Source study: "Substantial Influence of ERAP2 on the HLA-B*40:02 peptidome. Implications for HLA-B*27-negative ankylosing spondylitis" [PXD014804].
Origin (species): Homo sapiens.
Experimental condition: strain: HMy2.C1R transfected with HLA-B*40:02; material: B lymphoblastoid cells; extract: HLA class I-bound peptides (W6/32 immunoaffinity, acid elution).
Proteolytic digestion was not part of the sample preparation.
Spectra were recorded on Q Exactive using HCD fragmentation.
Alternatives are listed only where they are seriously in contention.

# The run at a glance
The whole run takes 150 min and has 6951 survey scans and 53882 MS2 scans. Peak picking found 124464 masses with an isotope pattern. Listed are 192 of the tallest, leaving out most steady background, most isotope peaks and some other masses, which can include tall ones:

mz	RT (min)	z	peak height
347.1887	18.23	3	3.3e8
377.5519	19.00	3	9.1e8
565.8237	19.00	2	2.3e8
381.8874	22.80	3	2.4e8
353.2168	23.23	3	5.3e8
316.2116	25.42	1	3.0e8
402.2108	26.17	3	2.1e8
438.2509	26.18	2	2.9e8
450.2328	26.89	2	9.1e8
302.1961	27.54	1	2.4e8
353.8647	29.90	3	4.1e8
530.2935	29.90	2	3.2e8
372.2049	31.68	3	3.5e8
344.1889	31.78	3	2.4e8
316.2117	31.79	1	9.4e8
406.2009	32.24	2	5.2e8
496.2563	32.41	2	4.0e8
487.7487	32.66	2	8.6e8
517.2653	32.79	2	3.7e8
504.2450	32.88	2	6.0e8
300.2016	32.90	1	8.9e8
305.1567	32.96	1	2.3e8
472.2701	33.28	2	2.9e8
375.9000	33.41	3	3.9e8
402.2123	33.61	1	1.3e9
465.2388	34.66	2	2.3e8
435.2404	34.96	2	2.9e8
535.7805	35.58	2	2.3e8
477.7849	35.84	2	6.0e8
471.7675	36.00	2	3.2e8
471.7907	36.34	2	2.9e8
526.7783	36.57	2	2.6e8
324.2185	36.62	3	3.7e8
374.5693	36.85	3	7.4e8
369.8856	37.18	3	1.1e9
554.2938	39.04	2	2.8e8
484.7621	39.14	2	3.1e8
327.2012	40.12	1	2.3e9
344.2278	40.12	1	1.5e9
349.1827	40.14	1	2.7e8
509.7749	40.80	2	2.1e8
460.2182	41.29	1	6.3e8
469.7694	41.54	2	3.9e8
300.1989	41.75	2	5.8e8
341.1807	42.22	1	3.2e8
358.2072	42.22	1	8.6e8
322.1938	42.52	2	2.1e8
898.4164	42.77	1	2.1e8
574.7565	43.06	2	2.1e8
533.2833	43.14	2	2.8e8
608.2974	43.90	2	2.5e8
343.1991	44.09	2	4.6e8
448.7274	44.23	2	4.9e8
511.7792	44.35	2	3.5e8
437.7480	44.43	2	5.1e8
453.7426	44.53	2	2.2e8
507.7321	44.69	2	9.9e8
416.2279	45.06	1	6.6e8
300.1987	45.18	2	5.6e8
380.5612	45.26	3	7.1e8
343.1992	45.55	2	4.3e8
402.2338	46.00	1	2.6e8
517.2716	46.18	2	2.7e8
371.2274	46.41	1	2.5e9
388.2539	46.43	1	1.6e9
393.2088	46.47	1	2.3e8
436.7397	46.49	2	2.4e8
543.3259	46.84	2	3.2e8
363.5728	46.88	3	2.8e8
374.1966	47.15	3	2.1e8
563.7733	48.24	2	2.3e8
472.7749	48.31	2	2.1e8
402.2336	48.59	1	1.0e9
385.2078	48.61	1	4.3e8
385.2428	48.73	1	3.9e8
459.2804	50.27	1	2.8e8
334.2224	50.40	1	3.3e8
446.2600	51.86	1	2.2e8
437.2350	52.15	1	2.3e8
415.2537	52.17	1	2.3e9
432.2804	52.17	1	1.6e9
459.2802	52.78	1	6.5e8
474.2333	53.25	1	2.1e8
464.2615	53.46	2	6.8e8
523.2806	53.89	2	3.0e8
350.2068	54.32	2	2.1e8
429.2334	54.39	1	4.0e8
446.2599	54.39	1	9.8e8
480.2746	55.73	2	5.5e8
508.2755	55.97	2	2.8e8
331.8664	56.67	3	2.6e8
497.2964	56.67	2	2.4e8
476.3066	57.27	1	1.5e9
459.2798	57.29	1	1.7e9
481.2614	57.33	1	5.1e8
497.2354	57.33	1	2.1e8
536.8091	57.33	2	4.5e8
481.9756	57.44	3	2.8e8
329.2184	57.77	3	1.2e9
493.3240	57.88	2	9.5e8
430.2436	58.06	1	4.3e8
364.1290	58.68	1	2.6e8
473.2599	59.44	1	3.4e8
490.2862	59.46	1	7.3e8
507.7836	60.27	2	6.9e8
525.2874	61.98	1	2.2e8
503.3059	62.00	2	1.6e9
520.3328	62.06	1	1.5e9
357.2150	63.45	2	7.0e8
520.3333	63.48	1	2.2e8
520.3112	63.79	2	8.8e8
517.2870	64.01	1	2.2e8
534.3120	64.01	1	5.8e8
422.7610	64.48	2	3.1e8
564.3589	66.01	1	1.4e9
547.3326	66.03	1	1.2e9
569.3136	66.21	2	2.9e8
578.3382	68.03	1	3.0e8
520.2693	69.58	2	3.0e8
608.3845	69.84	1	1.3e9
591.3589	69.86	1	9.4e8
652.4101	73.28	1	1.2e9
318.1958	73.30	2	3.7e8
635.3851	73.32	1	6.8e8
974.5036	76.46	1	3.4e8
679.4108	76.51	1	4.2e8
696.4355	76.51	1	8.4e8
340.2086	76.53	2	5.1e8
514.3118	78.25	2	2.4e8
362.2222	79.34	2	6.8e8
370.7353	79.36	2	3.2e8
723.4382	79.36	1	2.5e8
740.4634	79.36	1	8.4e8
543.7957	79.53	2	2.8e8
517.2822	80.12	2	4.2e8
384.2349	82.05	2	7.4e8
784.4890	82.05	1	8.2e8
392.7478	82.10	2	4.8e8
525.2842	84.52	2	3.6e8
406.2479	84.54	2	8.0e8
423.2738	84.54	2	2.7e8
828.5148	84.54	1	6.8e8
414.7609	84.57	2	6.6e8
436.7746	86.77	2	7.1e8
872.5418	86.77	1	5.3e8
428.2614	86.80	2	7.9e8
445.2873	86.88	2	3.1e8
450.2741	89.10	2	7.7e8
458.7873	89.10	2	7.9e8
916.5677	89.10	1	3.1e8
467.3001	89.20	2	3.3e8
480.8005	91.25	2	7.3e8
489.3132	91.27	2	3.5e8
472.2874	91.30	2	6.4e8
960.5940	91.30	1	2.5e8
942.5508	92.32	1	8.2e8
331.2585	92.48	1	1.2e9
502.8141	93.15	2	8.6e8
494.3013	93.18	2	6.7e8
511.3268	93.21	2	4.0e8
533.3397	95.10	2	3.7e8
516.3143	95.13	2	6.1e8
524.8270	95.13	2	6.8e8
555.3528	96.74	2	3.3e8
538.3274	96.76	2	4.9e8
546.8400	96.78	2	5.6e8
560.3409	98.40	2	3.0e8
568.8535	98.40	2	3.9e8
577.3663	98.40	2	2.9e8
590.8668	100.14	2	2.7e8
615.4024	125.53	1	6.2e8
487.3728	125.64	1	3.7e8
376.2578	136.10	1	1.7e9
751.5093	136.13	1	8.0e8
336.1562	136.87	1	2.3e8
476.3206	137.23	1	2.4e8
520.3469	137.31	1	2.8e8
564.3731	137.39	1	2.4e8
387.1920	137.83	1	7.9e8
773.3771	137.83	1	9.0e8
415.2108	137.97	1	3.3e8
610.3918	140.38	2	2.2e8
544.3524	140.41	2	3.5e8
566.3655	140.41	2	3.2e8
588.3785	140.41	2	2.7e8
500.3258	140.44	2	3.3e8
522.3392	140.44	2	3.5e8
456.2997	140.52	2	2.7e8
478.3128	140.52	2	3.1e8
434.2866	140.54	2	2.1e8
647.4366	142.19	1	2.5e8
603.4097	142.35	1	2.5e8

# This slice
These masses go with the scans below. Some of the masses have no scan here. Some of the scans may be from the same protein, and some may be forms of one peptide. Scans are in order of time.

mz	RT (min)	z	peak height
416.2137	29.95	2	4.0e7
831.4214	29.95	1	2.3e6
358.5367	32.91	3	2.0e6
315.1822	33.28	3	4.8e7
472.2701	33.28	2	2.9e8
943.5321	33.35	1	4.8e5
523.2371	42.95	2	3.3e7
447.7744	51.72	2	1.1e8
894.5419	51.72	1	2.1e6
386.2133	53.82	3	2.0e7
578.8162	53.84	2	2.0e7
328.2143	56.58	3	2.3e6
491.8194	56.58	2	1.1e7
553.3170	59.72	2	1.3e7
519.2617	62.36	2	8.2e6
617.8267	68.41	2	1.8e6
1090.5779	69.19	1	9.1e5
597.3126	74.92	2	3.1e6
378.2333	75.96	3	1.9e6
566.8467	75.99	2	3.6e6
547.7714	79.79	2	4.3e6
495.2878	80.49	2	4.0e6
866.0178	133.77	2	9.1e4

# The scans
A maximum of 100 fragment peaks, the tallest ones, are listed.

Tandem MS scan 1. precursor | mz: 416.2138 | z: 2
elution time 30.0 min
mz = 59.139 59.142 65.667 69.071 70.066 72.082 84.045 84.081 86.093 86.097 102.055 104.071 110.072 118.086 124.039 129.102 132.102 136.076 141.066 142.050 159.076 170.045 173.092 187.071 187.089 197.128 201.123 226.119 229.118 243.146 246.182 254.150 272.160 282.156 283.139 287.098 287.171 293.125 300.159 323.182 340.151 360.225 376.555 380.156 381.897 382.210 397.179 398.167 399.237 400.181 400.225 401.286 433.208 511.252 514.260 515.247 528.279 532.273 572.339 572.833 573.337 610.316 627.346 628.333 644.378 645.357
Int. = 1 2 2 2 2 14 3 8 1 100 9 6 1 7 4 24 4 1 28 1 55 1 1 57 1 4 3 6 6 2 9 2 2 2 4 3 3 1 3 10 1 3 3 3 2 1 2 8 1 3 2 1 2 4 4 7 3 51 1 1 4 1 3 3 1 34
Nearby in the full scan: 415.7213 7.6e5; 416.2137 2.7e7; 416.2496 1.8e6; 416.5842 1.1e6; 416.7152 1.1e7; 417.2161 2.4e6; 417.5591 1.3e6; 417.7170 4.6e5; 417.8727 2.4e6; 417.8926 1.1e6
Annotation:
118.086,y1
246.182,y2
360.225,y3
532.273,y5
645.357,y6
323.182,y6^2
187.071,b2
300.159,b3
399.237,y4-18
514.260,y5-18
515.247,y5-17
627.346,y6-18
628.333,y6-17
159.076,a2
272.160,a3
201.123,internal ID-28
229.118,internal ID
243.146,internal NK
287.098,internal DGN
400.181,internal IDGN
72.082,V immonium
84.045,E-18 immonium
84.081,K-17 immonium
86.097,L/I immonium
102.055,E immonium
Shortlist:
* GEIDGNKV (confidence 95%)
Protein: Nucleolin (NCL, P19338)

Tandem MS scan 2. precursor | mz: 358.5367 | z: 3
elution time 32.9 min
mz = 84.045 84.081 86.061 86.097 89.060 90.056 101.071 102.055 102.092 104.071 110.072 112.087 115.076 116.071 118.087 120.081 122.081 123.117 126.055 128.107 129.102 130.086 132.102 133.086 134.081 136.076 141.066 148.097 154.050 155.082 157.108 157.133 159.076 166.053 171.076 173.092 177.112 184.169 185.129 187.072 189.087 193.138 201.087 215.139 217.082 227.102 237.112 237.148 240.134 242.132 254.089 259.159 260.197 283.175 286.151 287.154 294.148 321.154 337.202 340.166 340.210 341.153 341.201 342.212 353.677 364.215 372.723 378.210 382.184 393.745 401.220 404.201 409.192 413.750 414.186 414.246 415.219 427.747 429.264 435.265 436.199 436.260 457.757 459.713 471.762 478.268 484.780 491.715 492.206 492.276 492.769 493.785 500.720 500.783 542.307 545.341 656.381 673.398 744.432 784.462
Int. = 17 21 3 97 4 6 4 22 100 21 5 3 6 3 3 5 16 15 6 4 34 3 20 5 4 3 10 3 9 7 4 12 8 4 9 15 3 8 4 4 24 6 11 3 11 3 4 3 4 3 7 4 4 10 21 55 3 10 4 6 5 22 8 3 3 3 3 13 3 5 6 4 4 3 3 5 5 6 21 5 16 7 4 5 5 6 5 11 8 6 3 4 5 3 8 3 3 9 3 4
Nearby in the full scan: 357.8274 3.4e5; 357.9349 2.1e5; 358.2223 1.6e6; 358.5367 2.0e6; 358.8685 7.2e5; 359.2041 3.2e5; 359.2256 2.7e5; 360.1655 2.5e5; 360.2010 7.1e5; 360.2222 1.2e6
Annotation:
132.102,y1
260.197,y2
545.341,y4
673.398,y5
337.202,y5^2
393.745,y6^2
429.264,y7^2
493.785,y8^2
217.082,b2
484.780,y8-18^2
189.087,a2
414.246,internal REK
542.307,internal QREK
84.045,E-18 immonium
84.081,K-17 immonium
86.097,L/I immonium
101.071,Q immonium
102.055,E immonium
112.087,R-17 immonium
Shortlist:
* SEALQREKI (confidence 99%)
Protein: Interferon-induced GTP-binding protein Mx1 (MX1, P20591)

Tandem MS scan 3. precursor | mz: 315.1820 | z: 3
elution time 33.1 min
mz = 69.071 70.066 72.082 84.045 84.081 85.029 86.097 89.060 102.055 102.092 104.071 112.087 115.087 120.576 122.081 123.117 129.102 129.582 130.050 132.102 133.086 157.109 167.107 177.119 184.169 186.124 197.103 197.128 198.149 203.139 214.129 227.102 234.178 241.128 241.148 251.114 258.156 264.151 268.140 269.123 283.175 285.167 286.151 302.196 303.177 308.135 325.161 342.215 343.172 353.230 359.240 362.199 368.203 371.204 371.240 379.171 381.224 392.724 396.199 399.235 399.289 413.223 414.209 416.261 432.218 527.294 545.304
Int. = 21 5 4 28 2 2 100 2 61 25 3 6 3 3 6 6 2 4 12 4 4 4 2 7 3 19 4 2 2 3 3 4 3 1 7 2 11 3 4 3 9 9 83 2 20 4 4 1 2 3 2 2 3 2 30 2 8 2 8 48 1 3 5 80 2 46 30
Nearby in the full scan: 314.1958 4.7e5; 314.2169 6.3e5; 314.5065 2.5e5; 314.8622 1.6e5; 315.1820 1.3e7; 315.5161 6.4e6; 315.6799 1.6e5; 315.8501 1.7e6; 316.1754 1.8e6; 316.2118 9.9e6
Annotation:
132.102,y1
203.139,y2
359.240,y3
416.261,y4
545.304,y5
286.151,b2
399.235,b3
371.204,b6^2
342.215,y3-17
527.294,y5-18
264.151,y5-18^2
268.140,b2-18
269.123,b2-17
381.224,b3-18
362.199,b6-18^2
258.156,a2
371.240,a3
214.129,internal GR
285.167,internal GRA
325.161,internal EGR-18
343.172,internal EGR
414.209,internal EGRA
84.045,E-18 immonium
86.097,L/I immonium
102.055,E immonium
112.087,R-17 immonium
Shortlist:
* REIEGRAI (confidence 99%)
Protein: Nucleolin (NCL, P19338)

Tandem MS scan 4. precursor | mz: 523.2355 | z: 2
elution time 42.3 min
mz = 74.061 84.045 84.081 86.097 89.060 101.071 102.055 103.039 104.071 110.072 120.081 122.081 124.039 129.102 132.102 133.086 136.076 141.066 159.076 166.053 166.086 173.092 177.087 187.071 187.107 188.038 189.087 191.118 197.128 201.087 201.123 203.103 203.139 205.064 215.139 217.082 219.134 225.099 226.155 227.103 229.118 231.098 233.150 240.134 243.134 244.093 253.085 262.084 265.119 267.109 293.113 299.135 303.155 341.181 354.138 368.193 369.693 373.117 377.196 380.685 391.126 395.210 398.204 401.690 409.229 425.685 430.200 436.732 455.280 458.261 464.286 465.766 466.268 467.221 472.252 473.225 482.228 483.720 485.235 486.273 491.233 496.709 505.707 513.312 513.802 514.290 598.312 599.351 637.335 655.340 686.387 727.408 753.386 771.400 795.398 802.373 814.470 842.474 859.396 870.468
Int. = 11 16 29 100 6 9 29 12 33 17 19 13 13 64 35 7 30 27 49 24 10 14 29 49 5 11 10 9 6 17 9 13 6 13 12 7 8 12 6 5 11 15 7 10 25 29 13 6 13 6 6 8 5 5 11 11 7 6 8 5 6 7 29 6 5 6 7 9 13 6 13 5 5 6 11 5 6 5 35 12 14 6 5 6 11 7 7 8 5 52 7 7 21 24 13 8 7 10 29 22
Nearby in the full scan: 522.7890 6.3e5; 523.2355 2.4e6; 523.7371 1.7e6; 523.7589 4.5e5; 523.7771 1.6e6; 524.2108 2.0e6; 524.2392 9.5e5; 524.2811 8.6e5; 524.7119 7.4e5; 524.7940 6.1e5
Annotation:
132.102,y1
398.204,y3
485.235,y4
598.312,y5
655.340,y6
802.373,y7
401.690,y7^2
859.396,y8
430.200,y8^2
187.071,b2
244.093,b3
391.126,b4
243.134,y2-18
467.221,y4-18
637.335,y6-18
369.693,y7-64^2
795.398,y8-64
373.117,b4-18
159.076,a2
491.233,prec-64^2
262.084,internal GM[+15.9949]G
354.138,internal SHE
84.045,E-18 immonium
86.097,L/I immonium
102.055,E immonium
110.072,H immonium
Shortlist:
* GEGM[+15.9949]GISHEL (confidence 99%)
Protein: Interferon-induced GTP-binding protein Mx1 (MX1, P20591)

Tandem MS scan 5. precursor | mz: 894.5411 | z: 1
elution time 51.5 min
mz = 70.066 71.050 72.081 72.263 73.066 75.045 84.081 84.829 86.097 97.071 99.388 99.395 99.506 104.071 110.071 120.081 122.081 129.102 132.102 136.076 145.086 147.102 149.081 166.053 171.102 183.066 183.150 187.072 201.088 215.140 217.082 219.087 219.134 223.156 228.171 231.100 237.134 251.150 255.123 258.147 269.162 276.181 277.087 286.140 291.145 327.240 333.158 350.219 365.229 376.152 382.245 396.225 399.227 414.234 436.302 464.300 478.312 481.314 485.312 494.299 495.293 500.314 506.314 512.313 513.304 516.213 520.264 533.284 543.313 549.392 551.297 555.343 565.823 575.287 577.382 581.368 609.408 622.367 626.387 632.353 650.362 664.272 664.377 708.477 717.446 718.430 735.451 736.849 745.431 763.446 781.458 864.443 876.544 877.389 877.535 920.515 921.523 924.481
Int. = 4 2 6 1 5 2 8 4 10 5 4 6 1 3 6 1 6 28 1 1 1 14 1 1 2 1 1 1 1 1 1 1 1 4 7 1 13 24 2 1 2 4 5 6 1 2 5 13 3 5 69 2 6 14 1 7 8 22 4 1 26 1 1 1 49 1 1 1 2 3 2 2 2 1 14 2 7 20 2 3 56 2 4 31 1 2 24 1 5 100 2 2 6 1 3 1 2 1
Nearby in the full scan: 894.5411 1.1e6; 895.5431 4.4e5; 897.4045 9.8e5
Annotation:
132.102,y1
382.245,y3
481.314,y4
609.408,y5
708.477,y6
187.072,b2
286.140,b3
414.234,b4
513.304,b5
650.362,b6
763.446,b7
396.225,b4-18
495.293,b5-18
632.353,b6-18
745.431,b7-18
258.147,a3
622.367,a6
735.451,a7
223.156,internal HI-28
228.171,internal VK
237.134,internal VH
251.150,internal HI
327.240,internal VKV
350.219,internal VHI
365.229,internal KVH
464.300,internal VKVH
478.312,internal KVHI
72.081,V immonium
84.081,K-17 immonium
86.097,L/I immonium
110.071,H immonium
Shortlist:
* ADVKVHIL (confidence 99%)
Protein: RNA-binding protein PNO1 (PNO1, Q9NRX1)

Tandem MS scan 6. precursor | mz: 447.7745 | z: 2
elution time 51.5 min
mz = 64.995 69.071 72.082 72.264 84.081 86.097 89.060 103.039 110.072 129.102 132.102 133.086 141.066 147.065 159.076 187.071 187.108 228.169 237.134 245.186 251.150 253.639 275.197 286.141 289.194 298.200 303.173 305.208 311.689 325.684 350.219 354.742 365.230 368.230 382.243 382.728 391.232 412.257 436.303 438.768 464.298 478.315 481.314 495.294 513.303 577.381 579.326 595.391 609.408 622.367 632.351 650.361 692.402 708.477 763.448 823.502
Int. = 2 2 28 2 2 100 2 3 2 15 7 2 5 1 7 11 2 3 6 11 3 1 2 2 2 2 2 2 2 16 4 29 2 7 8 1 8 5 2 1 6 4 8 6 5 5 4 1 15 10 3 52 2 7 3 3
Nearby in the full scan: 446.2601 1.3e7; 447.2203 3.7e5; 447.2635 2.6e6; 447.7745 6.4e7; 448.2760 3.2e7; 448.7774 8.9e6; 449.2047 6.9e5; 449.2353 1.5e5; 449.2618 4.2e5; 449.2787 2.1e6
The same neutral mass as scan 5, at another charge and at about the same time. Shared peaks include that scan's b5, b6, b7, y1, y3, y4, y5 and y6.
Annotation:
132.102,y1
245.186,y2
382.243,y3
481.314,y4
609.408,y5
305.208,y5^2
708.477,y6
354.742,y6^2
823.502,y7
412.257,y7^2
187.071,b2
286.141,b3
513.303,b5
650.361,b6
325.684,b6^2
763.448,b7
495.294,b5-18
632.351,b6-18
159.076,a2
622.367,a6
438.768,prec-18^2
228.169,internal VK
237.134,internal VH
251.150,internal HI
350.219,internal VHI
365.230,internal KVH
464.298,internal VKVH
478.315,internal KVHI
72.082,V immonium
84.081,K-17 immonium
86.097,L/I immonium
110.072,H immonium
Shortlist:
* ADVKVHIL (confidence 99%)
Protein: RNA-binding protein PNO1 (PNO1, Q9NRX1)

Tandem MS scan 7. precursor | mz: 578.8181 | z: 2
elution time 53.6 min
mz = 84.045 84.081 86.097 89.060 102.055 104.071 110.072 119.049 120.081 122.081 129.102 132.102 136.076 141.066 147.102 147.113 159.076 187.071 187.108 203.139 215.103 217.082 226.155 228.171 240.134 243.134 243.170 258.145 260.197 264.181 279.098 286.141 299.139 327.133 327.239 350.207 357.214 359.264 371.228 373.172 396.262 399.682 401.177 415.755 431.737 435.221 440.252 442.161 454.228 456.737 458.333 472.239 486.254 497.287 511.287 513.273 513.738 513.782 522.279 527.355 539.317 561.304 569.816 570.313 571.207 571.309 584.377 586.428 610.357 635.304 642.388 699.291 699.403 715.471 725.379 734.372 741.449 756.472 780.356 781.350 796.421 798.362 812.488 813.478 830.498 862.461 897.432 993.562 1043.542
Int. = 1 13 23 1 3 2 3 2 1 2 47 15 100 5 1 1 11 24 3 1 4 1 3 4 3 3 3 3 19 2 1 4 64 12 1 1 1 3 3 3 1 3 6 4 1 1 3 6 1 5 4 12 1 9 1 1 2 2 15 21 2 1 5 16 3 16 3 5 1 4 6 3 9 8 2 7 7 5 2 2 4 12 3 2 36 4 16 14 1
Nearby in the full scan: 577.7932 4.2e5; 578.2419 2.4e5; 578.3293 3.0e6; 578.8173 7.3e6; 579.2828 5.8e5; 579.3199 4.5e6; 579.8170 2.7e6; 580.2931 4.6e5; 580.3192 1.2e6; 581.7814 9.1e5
Annotation:
132.102,y1
260.197,y2
359.264,y3
458.333,y4
586.428,y5
715.471,y6
830.498,y7
415.755,y7^2
993.562,y8
497.287,y8^2
327.133,b2
442.161,b3
571.207,b4
699.291,b5
798.362,b6
399.682,b6^2
897.432,b7
513.273,b8^2
243.170,y2-17
812.488,y7-18
813.478,y7-17
780.356,b6-18
781.350,b6-17
299.139,a2
569.816,prec-18^2
228.171,internal KV
240.134,internal EK-18
258.145,internal EK
279.098,internal YD
327.239,internal KVV
357.214,internal EKV
373.172,internal DEK
472.239,internal DEKV
84.045,E-18 immonium
84.081,K-17 immonium
86.097,L/I immonium
102.055,E immonium
136.076,Y immonium
Shortlist:
* YYDEKVVKL (confidence 99%)
Protein: Methionine--tRNA ligase, mitochondrial (MARS2, Q96GW9)

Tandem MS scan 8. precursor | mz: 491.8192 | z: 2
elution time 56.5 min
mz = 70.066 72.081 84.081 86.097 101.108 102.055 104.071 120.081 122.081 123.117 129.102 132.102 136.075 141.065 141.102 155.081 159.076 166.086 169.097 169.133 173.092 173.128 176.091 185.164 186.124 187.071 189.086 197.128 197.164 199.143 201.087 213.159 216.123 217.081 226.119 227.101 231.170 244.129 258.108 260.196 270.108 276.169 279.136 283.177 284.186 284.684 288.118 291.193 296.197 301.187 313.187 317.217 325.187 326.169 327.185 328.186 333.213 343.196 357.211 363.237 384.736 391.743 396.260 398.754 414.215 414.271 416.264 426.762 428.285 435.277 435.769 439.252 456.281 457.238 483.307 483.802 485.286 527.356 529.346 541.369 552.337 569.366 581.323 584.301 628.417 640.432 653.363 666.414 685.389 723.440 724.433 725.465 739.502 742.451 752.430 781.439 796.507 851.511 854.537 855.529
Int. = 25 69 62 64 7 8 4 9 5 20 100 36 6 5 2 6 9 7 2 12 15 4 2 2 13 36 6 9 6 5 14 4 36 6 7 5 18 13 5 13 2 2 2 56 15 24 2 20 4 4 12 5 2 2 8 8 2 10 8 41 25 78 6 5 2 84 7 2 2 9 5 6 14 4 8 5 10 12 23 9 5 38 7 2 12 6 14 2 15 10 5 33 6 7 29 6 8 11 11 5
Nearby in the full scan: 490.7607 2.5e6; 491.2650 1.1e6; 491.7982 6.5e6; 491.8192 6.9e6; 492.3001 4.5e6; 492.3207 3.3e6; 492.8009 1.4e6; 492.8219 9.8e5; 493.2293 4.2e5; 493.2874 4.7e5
Annotation:
132.102,y1
260.196,y2
317.217,y3
414.271,y4
527.356,y5
640.432,y6
739.502,y7
854.537,y8
244.129,b2
343.196,b3
456.281,b4
569.366,b5
666.414,b6
723.440,b7
396.260,y4-18
226.119,b2-18
227.101,b2-17
325.187,b3-18
326.169,b3-17
439.252,b4-17
552.337,b5-17
101.108,a1
428.285,a4
541.369,a5
483.307,prec-17^2
283.177,internal PGK
328.186,internal DVL
70.066,P immonium
72.081,V immonium
84.081,K-17 immonium
86.097,L/I immonium
Shortlist:
* KDVLIPGKL (confidence 99%)
Protein: Endoplasmic reticulum resident protein 44 (ERP44, Q9BS26)

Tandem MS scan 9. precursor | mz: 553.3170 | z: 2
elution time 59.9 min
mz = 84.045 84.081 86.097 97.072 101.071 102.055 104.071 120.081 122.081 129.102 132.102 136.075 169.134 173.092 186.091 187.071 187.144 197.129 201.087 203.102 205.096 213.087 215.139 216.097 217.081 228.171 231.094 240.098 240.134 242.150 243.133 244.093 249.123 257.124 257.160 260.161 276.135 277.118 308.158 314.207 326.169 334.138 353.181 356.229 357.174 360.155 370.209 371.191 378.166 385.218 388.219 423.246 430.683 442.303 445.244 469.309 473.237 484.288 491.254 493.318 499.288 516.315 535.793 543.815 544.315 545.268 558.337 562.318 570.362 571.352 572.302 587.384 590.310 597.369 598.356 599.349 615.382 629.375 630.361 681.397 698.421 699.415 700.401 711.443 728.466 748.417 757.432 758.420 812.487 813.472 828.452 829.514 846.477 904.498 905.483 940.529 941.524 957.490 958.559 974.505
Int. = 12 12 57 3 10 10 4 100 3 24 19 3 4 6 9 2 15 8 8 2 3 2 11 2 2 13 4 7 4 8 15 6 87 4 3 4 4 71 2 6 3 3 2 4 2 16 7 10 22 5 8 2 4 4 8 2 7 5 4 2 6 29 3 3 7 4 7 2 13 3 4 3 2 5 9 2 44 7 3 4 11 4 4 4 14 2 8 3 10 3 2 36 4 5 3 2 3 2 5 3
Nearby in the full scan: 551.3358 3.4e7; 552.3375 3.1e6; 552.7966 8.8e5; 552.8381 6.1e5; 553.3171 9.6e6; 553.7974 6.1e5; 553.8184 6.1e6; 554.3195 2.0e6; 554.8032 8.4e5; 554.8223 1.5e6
Annotation:
132.102,y1
260.161,y2
388.219,y3
516.315,y4
615.382,y5
728.466,y6
829.514,y7
958.559,y8
277.118,b2
378.166,b3
491.254,b4
846.477,b7
242.150,y2-18
243.133,y2-17
370.209,y3-18
371.191,y3-17
499.288,y4-17
598.356,y5-17
711.443,y6-17
812.487,y7-17
941.524,y8-17
360.155,b3-18
473.237,b4-18
572.302,b5-18
700.401,b6-18
249.123,a2
544.315,prec-18^2
187.144,internal TI-28
197.129,internal TI-18
215.139,internal TI
228.171,internal VK
257.124,internal QQ
257.160,internal KQ
314.207,internal TIV
356.229,internal VKQ
385.218,internal KQQ
442.303,internal TIVK
484.288,internal VKQQ
84.045,E-18 immonium
84.081,K-17 immonium
86.097,L/I immonium
101.071,Q immonium
102.055,E immonium
120.081,F immonium
Shortlist:
* FETIVKQQI (confidence 99%)
Protein: Interferon-induced GTP-binding protein Mx1 (MX1, P20591)

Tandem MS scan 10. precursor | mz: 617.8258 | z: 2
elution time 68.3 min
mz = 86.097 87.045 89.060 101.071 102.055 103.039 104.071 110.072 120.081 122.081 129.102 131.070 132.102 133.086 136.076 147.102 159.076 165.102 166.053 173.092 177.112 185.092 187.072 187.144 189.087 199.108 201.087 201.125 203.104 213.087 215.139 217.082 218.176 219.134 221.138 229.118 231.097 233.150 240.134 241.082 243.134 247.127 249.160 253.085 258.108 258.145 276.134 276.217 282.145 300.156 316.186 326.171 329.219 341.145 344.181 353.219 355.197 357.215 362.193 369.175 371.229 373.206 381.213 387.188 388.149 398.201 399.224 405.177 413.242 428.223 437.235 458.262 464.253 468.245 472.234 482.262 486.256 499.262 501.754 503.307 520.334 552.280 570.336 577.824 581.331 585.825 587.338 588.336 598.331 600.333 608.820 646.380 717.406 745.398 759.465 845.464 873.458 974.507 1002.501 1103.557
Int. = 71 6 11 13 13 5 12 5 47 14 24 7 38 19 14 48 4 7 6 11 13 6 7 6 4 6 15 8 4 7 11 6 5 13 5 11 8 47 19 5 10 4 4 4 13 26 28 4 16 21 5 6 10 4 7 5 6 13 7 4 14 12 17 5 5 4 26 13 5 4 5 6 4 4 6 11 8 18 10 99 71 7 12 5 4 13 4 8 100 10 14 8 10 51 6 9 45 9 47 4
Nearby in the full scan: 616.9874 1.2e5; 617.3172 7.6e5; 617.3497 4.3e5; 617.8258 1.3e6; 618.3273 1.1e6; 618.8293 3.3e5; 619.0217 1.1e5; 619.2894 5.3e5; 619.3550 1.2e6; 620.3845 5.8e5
Annotation:
132.102,y1
233.150,y2
362.193,y3
428.223,b4
499.262,b5
598.331,b6
745.398,b7
373.206,b7^2
873.458,b8
437.235,b8^2
1002.501,b9
501.754,b9^2
1103.557,b10
552.280,b10^2
215.139,y2-18
344.181,y3-18
570.336,a6
717.406,a7
845.464,a8
974.507,a9
608.820,prec-18^2
405.177,internal FQE
86.097,L/I immonium
101.071,Q immonium
102.055,E immonium
120.081,F immonium
Shortlist:
* REAAAVFQETL (confidence 99%)
Protein: Tetratricopeptide repeat protein 31 (TTC31, Q49AM3)

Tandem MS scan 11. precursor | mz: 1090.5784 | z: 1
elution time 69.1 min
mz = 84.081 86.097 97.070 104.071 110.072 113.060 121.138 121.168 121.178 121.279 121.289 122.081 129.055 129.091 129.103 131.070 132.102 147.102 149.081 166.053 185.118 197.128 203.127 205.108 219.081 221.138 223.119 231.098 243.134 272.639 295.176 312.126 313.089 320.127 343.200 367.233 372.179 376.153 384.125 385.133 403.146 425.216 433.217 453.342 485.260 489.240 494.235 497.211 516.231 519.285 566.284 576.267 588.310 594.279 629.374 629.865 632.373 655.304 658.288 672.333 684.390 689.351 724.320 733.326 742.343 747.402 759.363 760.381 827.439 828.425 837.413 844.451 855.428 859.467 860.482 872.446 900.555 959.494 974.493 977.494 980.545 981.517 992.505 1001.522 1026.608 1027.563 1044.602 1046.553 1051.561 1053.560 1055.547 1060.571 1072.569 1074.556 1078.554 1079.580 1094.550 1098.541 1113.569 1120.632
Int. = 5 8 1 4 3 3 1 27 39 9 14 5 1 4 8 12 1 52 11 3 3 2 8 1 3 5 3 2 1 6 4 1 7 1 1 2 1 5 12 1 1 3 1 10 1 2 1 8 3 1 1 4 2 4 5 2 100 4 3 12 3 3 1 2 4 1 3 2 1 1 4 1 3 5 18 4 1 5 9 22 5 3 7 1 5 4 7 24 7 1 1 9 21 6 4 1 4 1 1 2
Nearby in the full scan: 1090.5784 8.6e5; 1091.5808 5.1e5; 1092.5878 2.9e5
Annotation:
132.102,y1
632.373,y6
747.402,y7
860.482,y8
231.098,b2
516.231,b5
672.333,b6
759.363,b7
872.446,b8
655.304,b6-17
742.343,b7-17
855.428,b8-17
844.451,a8
1072.569,prec-18
86.097,L/I immonium
Shortlist:
* TEIDGRSISL (confidence 99%)
Protein: Nucleolin (NCL, P19338)

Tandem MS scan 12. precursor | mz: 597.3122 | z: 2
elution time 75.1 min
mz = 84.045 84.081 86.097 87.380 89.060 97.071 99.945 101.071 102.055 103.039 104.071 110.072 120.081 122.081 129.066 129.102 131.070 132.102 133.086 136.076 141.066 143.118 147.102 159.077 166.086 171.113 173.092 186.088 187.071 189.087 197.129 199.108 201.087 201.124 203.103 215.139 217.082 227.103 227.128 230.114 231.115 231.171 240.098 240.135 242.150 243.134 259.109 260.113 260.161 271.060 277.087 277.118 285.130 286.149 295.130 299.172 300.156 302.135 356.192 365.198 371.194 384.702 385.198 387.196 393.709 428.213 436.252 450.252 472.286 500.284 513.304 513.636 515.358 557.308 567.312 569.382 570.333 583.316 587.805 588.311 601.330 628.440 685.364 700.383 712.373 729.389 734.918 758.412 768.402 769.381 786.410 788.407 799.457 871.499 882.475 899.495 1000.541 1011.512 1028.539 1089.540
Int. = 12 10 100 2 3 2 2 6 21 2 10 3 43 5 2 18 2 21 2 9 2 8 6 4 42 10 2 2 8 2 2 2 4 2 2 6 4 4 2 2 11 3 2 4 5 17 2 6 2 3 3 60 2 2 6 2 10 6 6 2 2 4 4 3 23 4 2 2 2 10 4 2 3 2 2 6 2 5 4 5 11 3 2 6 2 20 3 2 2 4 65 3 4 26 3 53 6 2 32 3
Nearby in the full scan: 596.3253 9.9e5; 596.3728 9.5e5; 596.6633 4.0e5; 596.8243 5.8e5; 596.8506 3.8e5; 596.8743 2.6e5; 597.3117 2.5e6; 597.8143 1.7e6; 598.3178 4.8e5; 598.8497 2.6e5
Annotation:
166.086,y1
295.130,y2
286.149,b2
387.196,b3
500.284,b4
601.330,b5
729.389,b6
365.198,b6^2
786.410,b7
393.709,b7^2
899.495,b8
450.252,b8^2
1028.539,b9
277.118,y2-18
583.316,b5-18
356.192,b6-18^2
768.402,b7-18
769.381,b7-17
384.702,b7-18^2
385.198,b7-17^2
882.475,b8-17
1011.512,b9-17
472.286,a4
758.412,a7
871.499,a8
1000.541,a9
588.311,prec-18^2
143.118,internal GL-28
171.113,internal GL
186.088,internal QG
197.129,internal TL-18
215.139,internal TL
230.114,internal TQ
243.134,internal LE
299.172,internal QGL
300.156,internal GLE
428.213,internal QGLE
84.045,E-18 immonium
86.097,L/I immonium
101.071,Q immonium
102.055,E immonium
120.081,F immonium
Shortlist:
* RETLTQGLEF (confidence 99%)
Protein: Lanosterol synthase (LSS, P48449)

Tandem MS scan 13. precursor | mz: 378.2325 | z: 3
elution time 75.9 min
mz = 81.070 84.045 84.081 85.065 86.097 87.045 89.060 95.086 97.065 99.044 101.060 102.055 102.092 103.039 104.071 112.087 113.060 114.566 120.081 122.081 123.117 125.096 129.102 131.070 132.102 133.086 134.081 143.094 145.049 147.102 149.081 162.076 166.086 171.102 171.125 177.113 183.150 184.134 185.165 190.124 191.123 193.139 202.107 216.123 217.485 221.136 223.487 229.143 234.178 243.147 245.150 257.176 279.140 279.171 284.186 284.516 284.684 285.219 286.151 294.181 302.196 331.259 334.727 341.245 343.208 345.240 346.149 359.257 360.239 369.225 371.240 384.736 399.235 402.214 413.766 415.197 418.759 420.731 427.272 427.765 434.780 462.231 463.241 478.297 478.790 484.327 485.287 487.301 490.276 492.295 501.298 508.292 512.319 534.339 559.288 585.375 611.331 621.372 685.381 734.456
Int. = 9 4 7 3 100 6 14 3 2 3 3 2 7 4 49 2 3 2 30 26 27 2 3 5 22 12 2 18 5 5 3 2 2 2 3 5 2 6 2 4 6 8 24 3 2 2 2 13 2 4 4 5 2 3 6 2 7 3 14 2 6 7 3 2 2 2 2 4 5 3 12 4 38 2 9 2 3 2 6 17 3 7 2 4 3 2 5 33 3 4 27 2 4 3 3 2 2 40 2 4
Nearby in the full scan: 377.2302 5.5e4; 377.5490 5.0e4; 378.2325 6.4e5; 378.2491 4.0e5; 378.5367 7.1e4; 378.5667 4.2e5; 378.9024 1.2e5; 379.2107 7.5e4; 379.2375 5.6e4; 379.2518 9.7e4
Annotation:
132.102,y1
279.171,y2
534.339,y4
621.372,y5
734.456,y6
286.151,b2
399.235,b3
512.319,b4
427.765,b7^2
501.298,b8^2
369.225,b6-18^2
418.759,b7-18^2
492.295,b8-18^2
371.240,a3
484.327,a4
343.208,internal SRV
490.276,internal SRVF
84.045,E-18 immonium
86.097,L/I immonium
102.055,E immonium
112.087,R-17 immonium
120.081,F immonium
Shortlist:
* RELLSRVFL (confidence 99%)
Protein: Protein unc-45 homolog A (UNC45A, Q9H3U1)

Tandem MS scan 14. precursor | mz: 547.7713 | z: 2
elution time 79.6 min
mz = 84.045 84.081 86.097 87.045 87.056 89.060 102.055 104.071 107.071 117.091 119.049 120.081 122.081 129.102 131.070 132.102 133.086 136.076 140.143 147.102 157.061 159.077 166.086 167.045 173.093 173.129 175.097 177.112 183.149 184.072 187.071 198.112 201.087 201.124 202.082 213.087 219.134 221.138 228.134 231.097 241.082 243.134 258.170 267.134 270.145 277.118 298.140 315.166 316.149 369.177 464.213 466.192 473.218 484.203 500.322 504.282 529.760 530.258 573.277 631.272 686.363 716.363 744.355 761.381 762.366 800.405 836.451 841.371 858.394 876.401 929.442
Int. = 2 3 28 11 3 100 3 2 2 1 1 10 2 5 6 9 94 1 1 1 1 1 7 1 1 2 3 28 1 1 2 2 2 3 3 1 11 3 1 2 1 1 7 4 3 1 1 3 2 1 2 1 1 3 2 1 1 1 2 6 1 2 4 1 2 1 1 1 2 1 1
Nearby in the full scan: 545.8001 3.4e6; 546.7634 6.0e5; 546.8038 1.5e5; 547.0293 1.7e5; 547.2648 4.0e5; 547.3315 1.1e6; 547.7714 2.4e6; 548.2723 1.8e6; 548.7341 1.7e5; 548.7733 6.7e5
Annotation:
132.102,y1
219.134,y2
836.451,y7
762.366,b6
201.124,y2-18
315.166,y3-18
316.149,y3-17
241.082,b2-18
369.177,b3-18
484.203,b4-18
631.272,b5-18
744.355,b6-18
858.394,b7-18
473.218,b8-18^2
102.055,a1
231.097,a2
504.282,internal KDFL
84.045,E-18 immonium
84.081,K-17 immonium
86.097,L/I immonium
87.056,N immonium
120.081,F immonium
Shortlist:
* EEKDFLNSL (confidence 99%)
Protein: Ubiquitin carboxyl-terminal hydrolase 1 (USP1, O94782)

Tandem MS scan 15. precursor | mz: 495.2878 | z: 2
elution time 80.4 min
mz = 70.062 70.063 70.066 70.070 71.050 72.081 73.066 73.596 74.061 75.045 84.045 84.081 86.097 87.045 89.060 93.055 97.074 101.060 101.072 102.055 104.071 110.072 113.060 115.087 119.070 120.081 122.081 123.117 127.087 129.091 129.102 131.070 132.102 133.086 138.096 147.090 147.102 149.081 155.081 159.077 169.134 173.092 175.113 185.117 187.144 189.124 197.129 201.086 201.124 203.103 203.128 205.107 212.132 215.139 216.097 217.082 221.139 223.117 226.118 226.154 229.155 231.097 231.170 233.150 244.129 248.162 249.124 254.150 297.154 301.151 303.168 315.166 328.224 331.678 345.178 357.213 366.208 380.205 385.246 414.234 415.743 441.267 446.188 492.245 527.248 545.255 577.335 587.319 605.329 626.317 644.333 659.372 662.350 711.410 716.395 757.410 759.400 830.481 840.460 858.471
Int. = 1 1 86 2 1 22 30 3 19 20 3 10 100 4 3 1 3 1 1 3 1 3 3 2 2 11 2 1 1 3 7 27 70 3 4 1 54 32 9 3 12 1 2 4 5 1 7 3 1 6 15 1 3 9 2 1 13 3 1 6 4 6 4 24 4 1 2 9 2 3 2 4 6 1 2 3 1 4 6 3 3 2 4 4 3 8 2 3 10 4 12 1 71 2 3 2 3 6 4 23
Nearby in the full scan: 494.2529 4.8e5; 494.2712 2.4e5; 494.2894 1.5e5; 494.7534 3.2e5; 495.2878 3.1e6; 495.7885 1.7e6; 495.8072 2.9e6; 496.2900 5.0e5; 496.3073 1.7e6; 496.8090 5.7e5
Annotation:
132.102,y1
231.170,y2
328.224,y3
385.246,y4
244.129,b2
345.178,b3
492.245,b4
605.329,b5
303.168,b5^2
662.350,b6
331.678,b6^2
759.400,b7
380.205,b7^2
858.471,b8
226.118,b2-18
587.319,b5-18
644.333,b6-18
840.460,b8-18
577.335,a5
830.481,a8
127.087,internal GP-28
155.081,internal GP
169.134,internal PV-28
197.129,internal PV
217.082,internal DT
249.124,internal TF
254.150,internal GPV
70.066,P immonium
72.081,V immonium
74.061,T immonium
84.081,K-17 immonium
86.097,L/I immonium
120.081,F immonium
Shortlist:
* KDTFLGPVL (confidence 99%)
Protein: Nucleolar complex protein 2 homolog (NOC2L, Q9Y3T9)

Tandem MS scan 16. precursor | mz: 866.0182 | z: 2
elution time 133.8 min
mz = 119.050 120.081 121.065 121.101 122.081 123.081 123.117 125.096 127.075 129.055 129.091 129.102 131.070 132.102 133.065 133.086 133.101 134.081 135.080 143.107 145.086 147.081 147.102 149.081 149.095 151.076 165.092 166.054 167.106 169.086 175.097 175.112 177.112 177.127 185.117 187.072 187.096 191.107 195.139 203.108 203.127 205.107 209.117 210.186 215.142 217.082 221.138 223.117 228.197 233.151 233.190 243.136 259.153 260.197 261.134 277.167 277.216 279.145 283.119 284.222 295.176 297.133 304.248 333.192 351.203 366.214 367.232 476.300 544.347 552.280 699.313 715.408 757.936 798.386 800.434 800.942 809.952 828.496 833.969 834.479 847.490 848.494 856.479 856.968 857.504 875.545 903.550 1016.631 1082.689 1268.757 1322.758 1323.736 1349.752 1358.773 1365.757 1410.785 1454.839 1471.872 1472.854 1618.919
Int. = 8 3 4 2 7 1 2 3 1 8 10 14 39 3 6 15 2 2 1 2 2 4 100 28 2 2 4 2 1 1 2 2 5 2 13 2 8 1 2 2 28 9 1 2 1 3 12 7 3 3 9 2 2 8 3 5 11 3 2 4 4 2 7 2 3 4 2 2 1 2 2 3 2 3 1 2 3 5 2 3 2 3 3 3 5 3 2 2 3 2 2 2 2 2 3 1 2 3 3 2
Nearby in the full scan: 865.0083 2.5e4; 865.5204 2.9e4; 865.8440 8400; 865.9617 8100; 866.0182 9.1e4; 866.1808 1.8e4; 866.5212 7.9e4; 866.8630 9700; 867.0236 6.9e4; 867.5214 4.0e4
Annotation: no assignments
Shortlist: no peptide assigned

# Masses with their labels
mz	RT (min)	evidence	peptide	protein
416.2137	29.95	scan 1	GEIDGNKV	NCL
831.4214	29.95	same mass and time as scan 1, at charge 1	GEIDGNKV	NCL
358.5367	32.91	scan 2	SEALQREKI	MX1
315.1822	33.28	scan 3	REIEGRAI	NCL
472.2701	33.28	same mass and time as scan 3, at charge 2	REIEGRAI	NCL
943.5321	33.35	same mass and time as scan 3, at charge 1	REIEGRAI	NCL
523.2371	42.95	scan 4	GEGM[+15.9949]GISHEL	MX1
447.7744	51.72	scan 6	ADVKVHIL	PNO1
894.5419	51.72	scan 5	ADVKVHIL	PNO1
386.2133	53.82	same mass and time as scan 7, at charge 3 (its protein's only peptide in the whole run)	YYDEKVVKL	MARS2 (rests on one peptide)
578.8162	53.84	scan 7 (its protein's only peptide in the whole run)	YYDEKVVKL	MARS2 (rests on one peptide)
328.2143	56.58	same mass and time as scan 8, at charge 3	KDVLIPGKL	ERP44
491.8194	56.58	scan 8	KDVLIPGKL	ERP44
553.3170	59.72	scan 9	FETIVKQQI	MX1
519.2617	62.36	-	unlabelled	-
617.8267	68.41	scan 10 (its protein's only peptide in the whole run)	REAAAVFQETL	TTC31 (rests on one peptide)
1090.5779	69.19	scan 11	TEIDGRSISL	NCL
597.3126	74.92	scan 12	RETLTQGLEF	LSS
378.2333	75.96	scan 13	RELLSRVFL	UNC45A
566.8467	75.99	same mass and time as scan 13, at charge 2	RELLSRVFL	UNC45A
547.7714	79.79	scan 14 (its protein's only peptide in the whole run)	EEKDFLNSL	USP1 (rests on one peptide)
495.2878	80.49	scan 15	KDTFLGPVL	NOC2L
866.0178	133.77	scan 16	unlabelled	-

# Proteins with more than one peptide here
- Scans 1, 3 and 11: 3 peptides of Nucleolin (NCL, P19338). These scans cover residues 452-461, 546-553 and 633-640 of its 710 residues.
- Scans 2, 4 and 9: 3 peptides of Interferon-induced GTP-binding protein Mx1 (MX1, P20591). These scans cover residues 152-161, 293-301 and 454-462 of its 662 residues.